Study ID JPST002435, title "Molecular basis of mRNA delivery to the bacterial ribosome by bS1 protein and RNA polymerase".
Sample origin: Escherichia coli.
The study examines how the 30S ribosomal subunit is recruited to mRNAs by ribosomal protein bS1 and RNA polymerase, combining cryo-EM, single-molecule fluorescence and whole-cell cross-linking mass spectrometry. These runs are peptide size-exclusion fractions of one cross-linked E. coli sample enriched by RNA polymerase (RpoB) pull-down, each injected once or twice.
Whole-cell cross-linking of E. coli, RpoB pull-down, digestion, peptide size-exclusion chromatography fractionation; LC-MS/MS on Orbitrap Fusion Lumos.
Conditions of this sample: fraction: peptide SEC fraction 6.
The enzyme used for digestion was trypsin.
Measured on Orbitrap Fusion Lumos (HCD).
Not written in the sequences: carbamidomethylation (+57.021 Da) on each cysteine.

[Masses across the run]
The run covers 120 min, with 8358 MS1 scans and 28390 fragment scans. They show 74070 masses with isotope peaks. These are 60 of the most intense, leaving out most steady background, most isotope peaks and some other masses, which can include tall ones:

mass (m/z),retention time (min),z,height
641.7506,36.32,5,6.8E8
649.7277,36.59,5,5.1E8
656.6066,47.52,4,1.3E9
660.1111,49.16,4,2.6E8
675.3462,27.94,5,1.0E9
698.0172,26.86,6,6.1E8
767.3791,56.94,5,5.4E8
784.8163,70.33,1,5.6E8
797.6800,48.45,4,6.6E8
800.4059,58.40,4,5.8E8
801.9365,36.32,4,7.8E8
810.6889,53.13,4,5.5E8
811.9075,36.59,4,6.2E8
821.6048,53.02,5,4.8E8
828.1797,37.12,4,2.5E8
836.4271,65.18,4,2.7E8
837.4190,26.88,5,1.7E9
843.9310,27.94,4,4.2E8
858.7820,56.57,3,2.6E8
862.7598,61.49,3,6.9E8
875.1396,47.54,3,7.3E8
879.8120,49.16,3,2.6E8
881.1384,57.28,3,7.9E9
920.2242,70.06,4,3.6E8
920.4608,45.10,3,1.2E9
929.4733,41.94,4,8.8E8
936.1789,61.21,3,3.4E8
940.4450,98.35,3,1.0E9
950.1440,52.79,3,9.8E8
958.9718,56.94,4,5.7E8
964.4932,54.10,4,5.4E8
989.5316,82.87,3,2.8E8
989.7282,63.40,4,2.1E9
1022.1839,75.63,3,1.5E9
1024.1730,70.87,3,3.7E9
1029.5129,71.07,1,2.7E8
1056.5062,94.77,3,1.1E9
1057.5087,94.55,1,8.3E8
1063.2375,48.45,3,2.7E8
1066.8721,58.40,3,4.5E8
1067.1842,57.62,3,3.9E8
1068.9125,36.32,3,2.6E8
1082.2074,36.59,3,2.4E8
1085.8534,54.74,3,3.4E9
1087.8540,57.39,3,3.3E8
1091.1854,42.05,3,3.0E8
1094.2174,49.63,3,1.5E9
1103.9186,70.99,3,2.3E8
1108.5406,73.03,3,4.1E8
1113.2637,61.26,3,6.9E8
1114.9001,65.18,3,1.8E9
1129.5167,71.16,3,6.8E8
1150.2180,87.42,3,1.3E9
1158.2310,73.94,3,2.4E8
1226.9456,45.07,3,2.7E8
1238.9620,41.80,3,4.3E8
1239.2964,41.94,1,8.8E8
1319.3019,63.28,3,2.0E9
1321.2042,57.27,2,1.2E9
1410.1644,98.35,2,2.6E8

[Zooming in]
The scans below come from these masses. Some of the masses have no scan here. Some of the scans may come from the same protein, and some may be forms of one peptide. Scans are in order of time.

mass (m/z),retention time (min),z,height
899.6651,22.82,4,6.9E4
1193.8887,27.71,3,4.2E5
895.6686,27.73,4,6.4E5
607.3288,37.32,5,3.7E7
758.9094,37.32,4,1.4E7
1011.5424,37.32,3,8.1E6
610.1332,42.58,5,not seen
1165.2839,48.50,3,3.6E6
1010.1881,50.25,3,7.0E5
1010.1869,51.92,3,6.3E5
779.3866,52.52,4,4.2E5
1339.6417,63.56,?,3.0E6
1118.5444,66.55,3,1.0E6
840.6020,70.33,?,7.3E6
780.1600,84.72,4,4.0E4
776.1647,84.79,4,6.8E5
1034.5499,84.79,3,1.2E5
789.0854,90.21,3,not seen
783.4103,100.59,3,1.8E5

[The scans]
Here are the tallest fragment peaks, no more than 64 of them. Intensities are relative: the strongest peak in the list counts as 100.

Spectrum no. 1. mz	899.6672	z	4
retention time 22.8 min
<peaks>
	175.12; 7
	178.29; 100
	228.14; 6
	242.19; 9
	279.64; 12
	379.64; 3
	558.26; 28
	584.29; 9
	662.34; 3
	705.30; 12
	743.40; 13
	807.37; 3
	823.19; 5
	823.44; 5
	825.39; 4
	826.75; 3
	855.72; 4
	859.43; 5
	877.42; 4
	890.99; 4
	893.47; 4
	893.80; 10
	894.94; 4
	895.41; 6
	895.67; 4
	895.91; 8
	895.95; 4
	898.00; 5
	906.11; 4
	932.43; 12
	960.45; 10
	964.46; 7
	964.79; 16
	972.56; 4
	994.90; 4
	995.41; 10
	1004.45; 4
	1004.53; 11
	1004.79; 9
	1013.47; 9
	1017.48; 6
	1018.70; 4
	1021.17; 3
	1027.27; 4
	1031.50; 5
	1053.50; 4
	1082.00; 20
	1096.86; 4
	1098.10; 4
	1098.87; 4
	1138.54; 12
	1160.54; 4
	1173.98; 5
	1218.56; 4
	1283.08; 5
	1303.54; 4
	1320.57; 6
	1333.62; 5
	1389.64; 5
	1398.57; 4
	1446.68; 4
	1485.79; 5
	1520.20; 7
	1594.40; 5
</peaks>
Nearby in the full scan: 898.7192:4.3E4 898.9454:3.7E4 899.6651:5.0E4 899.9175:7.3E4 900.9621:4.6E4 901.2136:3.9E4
Proposed peptides: {"AHQALYTHHLLESTDSDWGICEVNLM[Oxidation]PGNDR": "fairly confident"}
Source protein: D-mannonate oxidoreductase (uxuB, P39160)
Ions assigned:
175.12,y1
558.26,y5
279.64,y5(2+)
705.30,y6
932.43,y8
1031.50,y9
1160.54,y10
1320.57,y11
859.43,b15(2+)
960.45,b17(2+)
1053.50,b18(2+)
1082.00,b19(2+)
1138.54,b20(2+)
1218.56,b21(2+)
1283.08,b22(2+)
855.72,b22(3+)
1389.64,b24(2+)
964.46,b25(3+)
1013.47,b26(3+)
1303.54,y11-17
895.41,precursor-17(4+)
895.67,precursor-17(4+) 13C
964.79,b25(3+) 13C

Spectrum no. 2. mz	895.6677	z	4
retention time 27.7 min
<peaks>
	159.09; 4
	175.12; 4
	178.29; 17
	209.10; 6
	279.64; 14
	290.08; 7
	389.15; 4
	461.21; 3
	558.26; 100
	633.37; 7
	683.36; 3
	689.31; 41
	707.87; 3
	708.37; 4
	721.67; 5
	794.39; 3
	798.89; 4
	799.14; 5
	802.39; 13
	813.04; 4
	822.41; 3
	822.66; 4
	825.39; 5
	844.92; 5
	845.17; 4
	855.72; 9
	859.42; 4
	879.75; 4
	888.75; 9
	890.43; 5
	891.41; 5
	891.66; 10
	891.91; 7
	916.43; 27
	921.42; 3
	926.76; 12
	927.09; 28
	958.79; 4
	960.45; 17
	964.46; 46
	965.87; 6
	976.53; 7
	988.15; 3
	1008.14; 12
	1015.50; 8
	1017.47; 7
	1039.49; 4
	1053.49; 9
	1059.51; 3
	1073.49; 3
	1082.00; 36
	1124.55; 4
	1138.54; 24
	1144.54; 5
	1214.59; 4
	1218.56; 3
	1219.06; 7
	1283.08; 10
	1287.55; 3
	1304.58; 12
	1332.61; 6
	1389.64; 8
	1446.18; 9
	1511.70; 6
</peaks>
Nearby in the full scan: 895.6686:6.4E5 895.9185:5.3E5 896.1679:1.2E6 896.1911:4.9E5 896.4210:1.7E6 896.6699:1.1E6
Compared with scan 1, the neutral mass is about 16.00 Da lighter. Shared peaks include scan 1's b21(2+), b22(2+), b22(3+), b24(2+), b25(3+), y1, y5 and y5(2+). Moved by the same mass, divided by the ion's charge: scan 1's b26(3+) to 1008.14, y6 to 689.31, y8 to 916.43, y9 to 1015.50, y10 to 1144.54.
Proposed peptides: {"AHQALYTHHLLESTDSDWGICEVNLMPGNDR": "confident"}
Source protein: D-mannonate oxidoreductase (uxuB, P39160)
Ions assigned:
175.12,y1
461.21,y4
558.26,y5
279.64,y5(2+)
689.31,y6
802.39,y7
916.43,y8
1015.50,y9
1144.54,y10
1304.58,y11
209.10,b2
1059.51,b9
707.87,b12(2+)
859.42,b15(2+)
960.45,b17(2+)
1053.49,b18(2+)
1082.00,b19(2+)
721.67,b19(3+)
1138.54,b20(2+)
1218.56,b21(2+)
1283.08,b22(2+)
855.72,b22(3+)
1332.61,b23(2+)
888.75,b23(3+)
1389.64,b24(2+)
926.76,b24(3+)
1446.18,b25(2+)
964.46,b25(3+)
1511.70,b26(2+)
1008.14,b26(3+)
1287.55,y11-17
1073.49,b19-17(2+)
891.41,precursor-17(4+)
290.08,internal-CE
389.15,internal-CEV
159.09,Imm-W
708.37,b12(2+) 13C
891.66,precursor-17(4+) 13C
891.91,precursor-17(4+) 13C2
927.09,b24(3+) 13C
1219.06,b21(2+) 13C

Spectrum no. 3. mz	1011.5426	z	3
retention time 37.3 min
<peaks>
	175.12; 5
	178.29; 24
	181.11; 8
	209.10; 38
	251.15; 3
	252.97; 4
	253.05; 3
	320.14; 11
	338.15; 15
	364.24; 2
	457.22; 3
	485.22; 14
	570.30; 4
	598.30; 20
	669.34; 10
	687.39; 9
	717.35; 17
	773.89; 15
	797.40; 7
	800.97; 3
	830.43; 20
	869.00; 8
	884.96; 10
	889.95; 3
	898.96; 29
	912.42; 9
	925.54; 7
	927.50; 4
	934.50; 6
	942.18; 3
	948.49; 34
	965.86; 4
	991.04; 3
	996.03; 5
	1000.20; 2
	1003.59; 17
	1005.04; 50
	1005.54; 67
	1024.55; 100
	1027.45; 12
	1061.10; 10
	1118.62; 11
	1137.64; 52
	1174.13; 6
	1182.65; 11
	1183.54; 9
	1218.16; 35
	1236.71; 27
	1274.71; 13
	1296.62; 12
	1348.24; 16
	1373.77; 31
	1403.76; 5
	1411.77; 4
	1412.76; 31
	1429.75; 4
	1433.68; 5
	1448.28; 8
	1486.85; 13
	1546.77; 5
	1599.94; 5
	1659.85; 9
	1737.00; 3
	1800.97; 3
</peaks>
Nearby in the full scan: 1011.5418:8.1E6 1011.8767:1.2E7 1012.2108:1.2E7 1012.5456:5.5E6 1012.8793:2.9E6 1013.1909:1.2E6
Proposed peptides: {"HAEFLAQDDGVIHLLHVLPGSASLSLHR": "confident"}
Source protein: Universal stress protein G (uspG, Q8XBT3)
Ions assigned:
175.12,y1
927.50,y9
1024.55,y10
1137.64,y11
1236.71,y12
1373.77,y13
687.39,y13(2+)
1486.85,y14
1599.94,y15
1737.00,y16
869.00,y16(2+)
925.54,y17(2+)
1003.59,y19(2+)
1061.10,y20(2+)
1118.62,y21(2+)
1182.65,y22(2+)
1218.16,y23(2+)
1274.71,y24(2+)
1348.24,y25(2+)
1412.76,y26(2+)
942.18,y26(3+)
1448.28,y27(2+)
965.86,y27(3+)
209.10,b2
338.15,b3
485.22,b4
598.30,b5
669.34,b6
797.40,b7
912.42,b8
1027.45,b9
1183.54,b11
1296.62,b12
1433.68,b13
717.35,b13(2+)
1546.77,b14
773.89,b14(2+)
1659.85,b15
830.43,b15(2+)
898.96,b16(2+)
948.49,b17(2+)
1005.04,b18(2+)
1429.75,b27(2+)
1174.13,y22-17(2+)
1403.76,y26-18(2+)
320.14,b3-18
889.95,b16-18(2+)
996.03,b18-18(2+)
181.11,a2
457.22,a4
570.30,a5
1005.54,precursor-18(3+)
251.15,internal-IH
364.24,internal-IHL

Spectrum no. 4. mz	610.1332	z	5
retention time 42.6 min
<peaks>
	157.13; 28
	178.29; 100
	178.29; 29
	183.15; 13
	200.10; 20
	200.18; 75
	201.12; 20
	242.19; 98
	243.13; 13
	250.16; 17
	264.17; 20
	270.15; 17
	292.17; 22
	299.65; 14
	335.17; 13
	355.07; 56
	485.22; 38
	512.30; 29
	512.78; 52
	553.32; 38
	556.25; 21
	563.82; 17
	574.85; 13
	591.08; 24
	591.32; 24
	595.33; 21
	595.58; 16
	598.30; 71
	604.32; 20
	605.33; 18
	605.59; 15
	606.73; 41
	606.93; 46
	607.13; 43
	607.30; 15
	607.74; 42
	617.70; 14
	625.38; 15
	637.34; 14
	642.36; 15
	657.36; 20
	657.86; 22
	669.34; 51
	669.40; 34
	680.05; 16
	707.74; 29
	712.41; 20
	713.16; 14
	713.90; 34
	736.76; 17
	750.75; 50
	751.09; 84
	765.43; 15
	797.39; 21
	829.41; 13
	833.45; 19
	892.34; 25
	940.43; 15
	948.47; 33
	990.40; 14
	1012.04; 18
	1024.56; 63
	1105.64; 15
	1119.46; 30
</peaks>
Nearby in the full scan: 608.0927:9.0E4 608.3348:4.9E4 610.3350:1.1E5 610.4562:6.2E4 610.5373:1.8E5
Proposed peptides: no reliable match

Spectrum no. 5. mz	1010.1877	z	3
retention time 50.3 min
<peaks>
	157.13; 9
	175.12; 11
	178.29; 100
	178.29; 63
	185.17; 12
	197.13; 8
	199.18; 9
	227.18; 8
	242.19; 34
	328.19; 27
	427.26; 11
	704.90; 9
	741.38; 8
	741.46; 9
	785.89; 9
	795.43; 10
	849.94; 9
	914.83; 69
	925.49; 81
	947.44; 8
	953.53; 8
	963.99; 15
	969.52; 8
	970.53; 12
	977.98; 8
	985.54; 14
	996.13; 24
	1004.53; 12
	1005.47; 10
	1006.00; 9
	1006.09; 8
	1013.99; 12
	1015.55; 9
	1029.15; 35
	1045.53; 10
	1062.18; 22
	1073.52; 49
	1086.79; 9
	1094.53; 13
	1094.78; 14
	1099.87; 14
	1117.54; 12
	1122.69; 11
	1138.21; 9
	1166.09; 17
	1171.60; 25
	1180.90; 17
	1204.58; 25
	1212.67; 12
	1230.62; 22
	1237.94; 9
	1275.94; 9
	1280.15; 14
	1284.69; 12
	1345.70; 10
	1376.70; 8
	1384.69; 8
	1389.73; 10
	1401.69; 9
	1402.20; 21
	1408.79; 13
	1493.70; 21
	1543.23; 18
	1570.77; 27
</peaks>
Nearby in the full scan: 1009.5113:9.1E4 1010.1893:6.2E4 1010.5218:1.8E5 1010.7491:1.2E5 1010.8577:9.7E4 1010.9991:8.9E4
Proposed peptides: none found

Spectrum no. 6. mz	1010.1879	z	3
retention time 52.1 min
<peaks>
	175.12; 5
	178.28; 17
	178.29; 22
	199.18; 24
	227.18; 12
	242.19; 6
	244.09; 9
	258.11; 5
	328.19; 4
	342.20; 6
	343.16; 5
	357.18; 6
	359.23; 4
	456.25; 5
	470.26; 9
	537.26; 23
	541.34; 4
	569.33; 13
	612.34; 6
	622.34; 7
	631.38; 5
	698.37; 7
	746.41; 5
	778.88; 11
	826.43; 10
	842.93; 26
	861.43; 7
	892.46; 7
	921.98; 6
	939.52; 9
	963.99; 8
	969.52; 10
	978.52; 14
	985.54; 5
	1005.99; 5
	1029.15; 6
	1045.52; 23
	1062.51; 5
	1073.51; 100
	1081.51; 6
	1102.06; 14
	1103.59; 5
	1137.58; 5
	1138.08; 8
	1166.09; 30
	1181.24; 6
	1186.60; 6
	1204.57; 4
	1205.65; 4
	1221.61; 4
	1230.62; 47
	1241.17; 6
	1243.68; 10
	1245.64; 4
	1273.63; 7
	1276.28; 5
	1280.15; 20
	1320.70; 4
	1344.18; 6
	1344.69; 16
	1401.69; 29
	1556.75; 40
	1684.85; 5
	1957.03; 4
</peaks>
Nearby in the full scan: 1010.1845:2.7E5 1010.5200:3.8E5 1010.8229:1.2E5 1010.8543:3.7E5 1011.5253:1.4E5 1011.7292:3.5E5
Proposed peptides: {"LIDQVEGALYE[Methyl]VKPDASIPDDDTELLR": "fairly confident"}
Source protein: Anti-adapter protein IraP (iraP, P0AAP0)
Ions assigned:
175.12,y1
631.38,y5
746.41,y6
861.43,y7
1073.51,y9
537.26,y9(2+)
1186.60,y10
1273.63,y11
1556.75,y14
778.88,y14(2+)
842.93,y15(2+)
892.46,y16(2+)
963.99,y17(2+)
1045.52,y18(2+)
1102.06,y19(2+)
1137.58,y20(2+)
1166.09,y21(2+)
1230.62,y22(2+)
1280.15,y23(2+)
1344.18,y24(2+)
1401.69,y25(2+)
227.18,b2
342.20,b3
470.26,b4
569.33,b5
698.37,b6
826.43,b8
939.52,b9
1245.64,b11
921.98,b17(2+)
978.52,b18(2+)
1221.61,y22-18(2+)
969.52,b18-18(2+)
199.18,a2
541.34,a5
244.09,internal-DQ
258.11,internal-EGA
343.16,internal-DQV
357.18,internal-IDQ
456.25,internal-IDQV
1138.08,y20(2+) 13C
1344.69,y24(2+) 13C

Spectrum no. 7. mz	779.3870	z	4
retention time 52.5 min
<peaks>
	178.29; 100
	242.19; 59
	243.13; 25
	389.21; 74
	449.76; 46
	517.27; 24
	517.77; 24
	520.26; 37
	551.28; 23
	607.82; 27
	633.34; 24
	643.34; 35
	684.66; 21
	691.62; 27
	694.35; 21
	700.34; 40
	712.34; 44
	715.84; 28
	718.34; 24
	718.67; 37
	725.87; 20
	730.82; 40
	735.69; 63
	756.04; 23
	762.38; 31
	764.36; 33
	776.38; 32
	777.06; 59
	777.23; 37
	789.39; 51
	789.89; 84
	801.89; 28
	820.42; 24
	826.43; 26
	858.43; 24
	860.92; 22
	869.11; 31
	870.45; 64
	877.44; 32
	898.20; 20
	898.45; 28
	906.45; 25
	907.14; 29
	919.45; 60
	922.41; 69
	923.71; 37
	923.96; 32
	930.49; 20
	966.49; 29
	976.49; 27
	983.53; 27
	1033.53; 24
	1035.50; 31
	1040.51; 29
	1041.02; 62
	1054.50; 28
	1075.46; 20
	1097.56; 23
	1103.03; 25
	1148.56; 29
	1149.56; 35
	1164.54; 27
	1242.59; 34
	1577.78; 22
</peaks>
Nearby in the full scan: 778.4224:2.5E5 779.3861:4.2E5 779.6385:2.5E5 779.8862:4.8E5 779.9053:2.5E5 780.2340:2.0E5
Proposed peptides: {"KLSHTCFQVLAYEPYLELCEIMNQK": "confident"}
Source protein: 4-aminobutyrate aminotransferase GabT (gabT, P22256)
Ions assigned:
389.21,y3
520.26,y4
633.34,y5
762.38,y6
922.41,y7
1035.50,y8
1164.54,y9
242.19,b2
551.28,b9(2+)
607.82,b10(2+)
643.34,b11(2+)
1577.78,b13
789.39,b13(2+)
919.45,b15(2+)
1040.51,b17(2+)
712.34,y11-17(2+)
789.89,b13(2+) 13C
1041.02,b17(2+) 13C

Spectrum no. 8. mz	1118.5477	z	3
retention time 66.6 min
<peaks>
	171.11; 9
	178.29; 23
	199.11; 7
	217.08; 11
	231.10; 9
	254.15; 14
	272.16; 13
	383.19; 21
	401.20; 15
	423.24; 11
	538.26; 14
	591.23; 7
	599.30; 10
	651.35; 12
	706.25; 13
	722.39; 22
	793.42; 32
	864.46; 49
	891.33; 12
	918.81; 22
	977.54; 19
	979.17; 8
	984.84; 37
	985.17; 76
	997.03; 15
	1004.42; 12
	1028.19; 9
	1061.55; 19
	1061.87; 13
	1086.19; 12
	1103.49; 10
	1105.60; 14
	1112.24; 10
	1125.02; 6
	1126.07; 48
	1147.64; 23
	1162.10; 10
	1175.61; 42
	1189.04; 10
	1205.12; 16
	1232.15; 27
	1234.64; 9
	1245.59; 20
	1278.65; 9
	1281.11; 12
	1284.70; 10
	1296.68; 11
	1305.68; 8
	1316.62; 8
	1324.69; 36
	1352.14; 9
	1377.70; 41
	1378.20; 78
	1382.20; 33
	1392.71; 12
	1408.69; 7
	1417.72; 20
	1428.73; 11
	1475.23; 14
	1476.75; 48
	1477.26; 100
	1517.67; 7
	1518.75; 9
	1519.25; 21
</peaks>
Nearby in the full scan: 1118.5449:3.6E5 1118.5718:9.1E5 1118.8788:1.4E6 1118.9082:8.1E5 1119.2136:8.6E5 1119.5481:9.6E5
Proposed peptides: {"TDTSDADGQIVEERPVTFSAEQLAAALDTFR": "confident"}
Source protein: tRNA pseudouridine synthase B (truB, P60342)
Ions assigned:
423.24,y3
538.26,y4
651.35,y5
722.39,y6
793.42,y7
864.46,y8
977.54,y9
1105.60,y10
1234.64,y11
1305.68,y12
1392.71,y13
997.03,y18(2+)
1061.55,y19(2+)
1126.07,y20(2+)
1175.61,y21(2+)
1232.15,y22(2+)
1324.69,y24(2+)
1382.20,y25(2+)
1417.72,y26(2+)
1475.23,y27(2+)
1518.75,y28(2+)
217.08,b2
591.23,b6
706.25,b7
891.33,b9
1004.42,b10
1103.49,b11
1517.67,b14
1125.02,b21(2+)
1189.04,b22(2+)
1245.59,b23(2+)
1281.11,b24(2+)
1316.62,b25(2+)
1352.14,b26(2+)
1408.69,b27(2+)
401.20,internal-ALDT
1519.25,y28(2+) 13C

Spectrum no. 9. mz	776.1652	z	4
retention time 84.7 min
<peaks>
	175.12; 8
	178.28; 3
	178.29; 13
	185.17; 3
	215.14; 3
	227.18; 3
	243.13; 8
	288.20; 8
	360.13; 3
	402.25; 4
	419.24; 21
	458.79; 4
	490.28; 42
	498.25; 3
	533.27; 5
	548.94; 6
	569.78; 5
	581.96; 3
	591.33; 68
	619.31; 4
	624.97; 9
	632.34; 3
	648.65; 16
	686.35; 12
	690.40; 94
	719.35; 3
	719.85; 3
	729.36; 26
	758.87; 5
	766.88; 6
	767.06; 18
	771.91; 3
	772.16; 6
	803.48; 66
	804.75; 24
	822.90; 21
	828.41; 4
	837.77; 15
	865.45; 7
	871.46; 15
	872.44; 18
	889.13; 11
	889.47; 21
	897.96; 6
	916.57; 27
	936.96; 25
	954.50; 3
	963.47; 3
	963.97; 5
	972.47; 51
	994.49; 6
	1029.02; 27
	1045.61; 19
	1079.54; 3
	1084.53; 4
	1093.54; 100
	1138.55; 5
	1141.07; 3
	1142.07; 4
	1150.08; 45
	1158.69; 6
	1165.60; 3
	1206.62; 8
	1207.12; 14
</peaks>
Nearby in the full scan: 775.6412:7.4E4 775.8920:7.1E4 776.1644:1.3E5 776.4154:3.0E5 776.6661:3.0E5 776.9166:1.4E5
Proposed peptides: {"LAQKEEESKELCAQVEALEIIVTAMLR": "confident"}
Source protein: Anti-adapter protein IraP (iraP, P0AAP0)
Ions assigned:
175.12,y1
288.20,y2
419.24,y3
490.28,y4
591.33,y5
690.40,y6
803.48,y7
402.25,y7(2+)
916.57,y8
458.79,y8(2+)
1045.61,y9
1158.69,y10
828.41,b7
758.87,b13(2+)
822.90,b14(2+)
548.94,b14(3+)
872.44,b15(2+)
581.96,b15(3+)
936.96,b16(2+)
624.97,b16(3+)
972.47,b17(2+)
648.65,b17(3+)
1029.02,b18(2+)
686.35,b18(3+)
1093.54,b19(2+)
729.36,b19(3+)
1150.08,b20(2+)
767.06,b20(3+)
1206.62,b21(2+)
804.75,b21(3+)
837.77,b22(3+)
871.46,b23(3+)
963.47,b17-18(2+)
963.97,b17-17(2+)
1084.53,b19-18(2+)
1141.07,b20-18(2+)
771.91,precursor-17(4+)
215.14,internal-EL-28
227.18,internal-II
243.13,internal-EL
360.13,internal-CAQ
772.16,precursor-17(4+) 13C
1207.12,b21(2+) 13C

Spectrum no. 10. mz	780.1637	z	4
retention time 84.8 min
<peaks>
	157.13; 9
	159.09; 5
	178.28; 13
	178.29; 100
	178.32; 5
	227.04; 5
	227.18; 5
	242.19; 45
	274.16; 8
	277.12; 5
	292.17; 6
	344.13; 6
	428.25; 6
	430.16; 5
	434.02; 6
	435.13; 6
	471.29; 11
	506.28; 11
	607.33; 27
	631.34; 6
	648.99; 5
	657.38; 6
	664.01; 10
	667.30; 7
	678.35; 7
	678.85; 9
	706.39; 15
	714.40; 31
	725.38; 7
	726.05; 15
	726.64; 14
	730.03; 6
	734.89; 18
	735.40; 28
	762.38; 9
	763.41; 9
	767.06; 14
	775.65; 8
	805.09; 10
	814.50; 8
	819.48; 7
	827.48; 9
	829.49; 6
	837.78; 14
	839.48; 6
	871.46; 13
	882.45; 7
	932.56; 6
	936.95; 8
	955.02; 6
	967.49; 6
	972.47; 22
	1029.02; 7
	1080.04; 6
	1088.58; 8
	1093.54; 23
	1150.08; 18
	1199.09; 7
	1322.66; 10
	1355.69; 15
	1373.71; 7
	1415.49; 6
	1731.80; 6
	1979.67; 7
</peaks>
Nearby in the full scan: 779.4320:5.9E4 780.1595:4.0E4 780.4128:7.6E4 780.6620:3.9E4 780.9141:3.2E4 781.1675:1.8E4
Relative to scan 9, this peptide measures about 15.99 Da heavier. Shared peaks include scan 9's b16(2+), b17(2+), b18(2+), b19(2+), b20(2+), b20(3+), b22(3+) and b23(3+). Shifted by that mass: scan 9's y4 to 506.28, y5 to 607.33, y6 to 706.39, y7 to 819.48, y8 to 932.56.
Proposed peptides: {"LAQKEEESKELCAQVEALEIIVTAM[Oxidation]LR": "fairly confident"}
Source protein: Anti-adapter protein IraP (iraP, P0AAP0)
Ions assigned:
506.28,y4
607.33,y5
706.39,y6
819.48,y7
932.56,y8
936.95,b16(2+)
972.47,b17(2+)
1029.02,b18(2+)
1093.54,b19(2+)
1150.08,b20(2+)
767.06,b20(3+)
837.78,b22(3+)
871.46,b23(3+)
157.13,a2
775.65,precursor-18(4+)

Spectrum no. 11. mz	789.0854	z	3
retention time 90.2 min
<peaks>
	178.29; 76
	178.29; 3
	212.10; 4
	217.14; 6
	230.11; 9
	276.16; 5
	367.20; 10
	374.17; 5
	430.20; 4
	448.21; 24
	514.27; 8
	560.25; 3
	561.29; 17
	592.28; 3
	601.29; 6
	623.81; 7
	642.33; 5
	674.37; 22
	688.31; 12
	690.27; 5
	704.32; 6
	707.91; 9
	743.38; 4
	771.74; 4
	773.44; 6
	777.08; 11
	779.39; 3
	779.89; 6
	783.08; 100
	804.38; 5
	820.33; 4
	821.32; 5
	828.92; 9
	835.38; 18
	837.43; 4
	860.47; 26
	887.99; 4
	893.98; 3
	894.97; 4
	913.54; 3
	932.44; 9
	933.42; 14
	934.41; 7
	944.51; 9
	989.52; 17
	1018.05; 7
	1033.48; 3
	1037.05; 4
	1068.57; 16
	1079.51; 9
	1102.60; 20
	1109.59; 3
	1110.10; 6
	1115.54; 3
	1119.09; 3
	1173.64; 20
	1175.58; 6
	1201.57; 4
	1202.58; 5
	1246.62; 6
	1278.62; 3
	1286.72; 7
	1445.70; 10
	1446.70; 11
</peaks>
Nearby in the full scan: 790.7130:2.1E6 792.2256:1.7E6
Proposed peptides: {"QTTFNDMIKIALESVLLGDKE": "confident"}
Source protein: Purine nucleoside phosphorylase DeoD-type (deoD, P0ABP9)
Ions assigned:
276.16,y2
448.21,y4
561.29,y5
674.37,y6
773.44,y7
860.47,y8
989.52,y9
1102.60,y10
1173.64,y11
1286.72,y12
707.91,y13(2+)
944.51,y17(2+)
1018.05,y18(2+)
1068.57,y19(2+)
1119.09,y20(2+)
230.11,b2
1109.59,b20(2+)
430.20,y4-18
1110.10,y20-18(2+)
212.10,b2-18
690.27,b6-17
820.33,b7-18
821.32,b7-17
933.42,b8-18
934.41,b8-17
1175.58,b10-17
1246.62,b11-17
623.81,b11-17(2+)
837.43,b15-18(2+)
893.98,b16-18(2+)
783.08,precursor-18(3+)

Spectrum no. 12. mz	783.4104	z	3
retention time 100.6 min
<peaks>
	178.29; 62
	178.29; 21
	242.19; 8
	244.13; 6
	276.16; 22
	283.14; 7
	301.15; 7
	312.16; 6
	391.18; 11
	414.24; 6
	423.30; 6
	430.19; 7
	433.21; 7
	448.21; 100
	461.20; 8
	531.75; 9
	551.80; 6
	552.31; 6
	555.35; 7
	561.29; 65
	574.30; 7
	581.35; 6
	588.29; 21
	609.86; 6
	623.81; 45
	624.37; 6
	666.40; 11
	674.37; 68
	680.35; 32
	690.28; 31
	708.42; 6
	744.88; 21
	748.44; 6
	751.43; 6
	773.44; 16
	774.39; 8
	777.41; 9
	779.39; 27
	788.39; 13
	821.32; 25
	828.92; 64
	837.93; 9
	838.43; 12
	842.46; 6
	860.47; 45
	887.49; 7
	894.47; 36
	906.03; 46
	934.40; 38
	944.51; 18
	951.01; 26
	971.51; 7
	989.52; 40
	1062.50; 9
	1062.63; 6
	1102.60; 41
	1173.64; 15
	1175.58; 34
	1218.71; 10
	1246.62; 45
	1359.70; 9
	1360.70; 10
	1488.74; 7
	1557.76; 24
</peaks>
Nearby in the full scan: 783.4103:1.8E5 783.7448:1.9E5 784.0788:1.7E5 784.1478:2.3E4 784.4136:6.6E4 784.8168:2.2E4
Compared with scan 11, this peptide measures about 17.03 Da lighter. The peaks in common include that scan's y5, y6, y7, y8, y9, y10, y11 and y17(2+).
Proposed peptides: {"[Gln->pyro-Glu]-QTTFNDMIKIALESVLLGDKE": "confident"}
Source protein: Purine nucleoside phosphorylase DeoD-type (deoD, P0ABP9)
Ions assigned:
276.16,y2
391.18,y3
448.21,y4
561.29,y5
674.37,y6
773.44,y7
860.47,y8
989.52,y9
1102.60,y10
551.80,y10(2+)
1173.64,y11
887.49,y16(2+)
944.51,y17(2+)
461.20,b4
690.28,b6
821.32,b7
934.40,b8
1062.50,b9
531.75,b9(2+)
1175.58,b10
588.29,b10(2+)
1246.62,b11
623.81,b11(2+)
1359.70,b12
680.35,b12(2+)
1488.74,b13
744.88,b13(2+)
788.39,b14(2+)
837.93,b15(2+)
894.47,b16(2+)
951.01,b17(2+)
430.19,y4-18
842.46,y8-18
971.51,y9-18
1557.76,b14-18
779.39,b14-18(2+)
828.92,b15-18(2+)
433.21,a4
777.41,precursor-18(3+)
242.19,internal-IK
244.13,internal-DK
301.15,internal-GDK
414.24,internal-LGDK
552.31,y10(2+) 13C
838.43,b15(2+) 13C
1360.70,b12 13C

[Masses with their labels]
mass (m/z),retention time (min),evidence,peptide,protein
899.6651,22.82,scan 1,AHQALYTHHLLESTDSDWGICEVNLM[Oxidation]PGNDR,uxuB
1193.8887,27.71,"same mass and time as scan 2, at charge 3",AHQALYTHHLLESTDSDWGICEVNLMPGNDR,uxuB
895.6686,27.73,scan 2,AHQALYTHHLLESTDSDWGICEVNLMPGNDR,uxuB
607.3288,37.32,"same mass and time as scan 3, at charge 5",HAEFLAQDDGVIHLLHVLPGSASLSLHR,uspG
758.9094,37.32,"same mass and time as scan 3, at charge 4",HAEFLAQDDGVIHLLHVLPGSASLSLHR,uspG
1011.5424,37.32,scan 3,HAEFLAQDDGVIHLLHVLPGSASLSLHR,uspG
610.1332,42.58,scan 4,unknown,-
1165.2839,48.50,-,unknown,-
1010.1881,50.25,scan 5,unknown,-
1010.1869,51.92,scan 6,LIDQVEGALYE[Methyl]VKPDASIPDDDTELLR,iraP
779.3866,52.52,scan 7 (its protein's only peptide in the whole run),KLSHTCFQVLAYEPYLELCEIMNQK,gabT (rests on one peptide)
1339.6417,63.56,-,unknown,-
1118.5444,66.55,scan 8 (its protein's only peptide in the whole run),TDTSDADGQIVEERPVTFSAEQLAAALDTFR,truB (rests on one peptide)
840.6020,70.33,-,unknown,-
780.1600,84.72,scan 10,LAQKEEESKELCAQVEALEIIVTAM[Oxidation]LR,iraP
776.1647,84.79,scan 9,LAQKEEESKELCAQVEALEIIVTAMLR,iraP
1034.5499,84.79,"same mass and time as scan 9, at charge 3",LAQKEEESKELCAQVEALEIIVTAMLR,iraP
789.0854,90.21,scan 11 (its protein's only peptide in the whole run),QTTFNDMIKIALESVLLGDKE,deoD (rests on one peptide)
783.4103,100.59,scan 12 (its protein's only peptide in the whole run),[Gln->pyro-Glu]-QTTFNDMIKIALESVLLGDKE,deoD (rests on one peptide)

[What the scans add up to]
- Scans 6, 9 and 10: 2 peptides of Anti-adapter protein IraP (iraP, P0AAP0). These scans cover residues 12-38 and 48-74 of its 86 residues.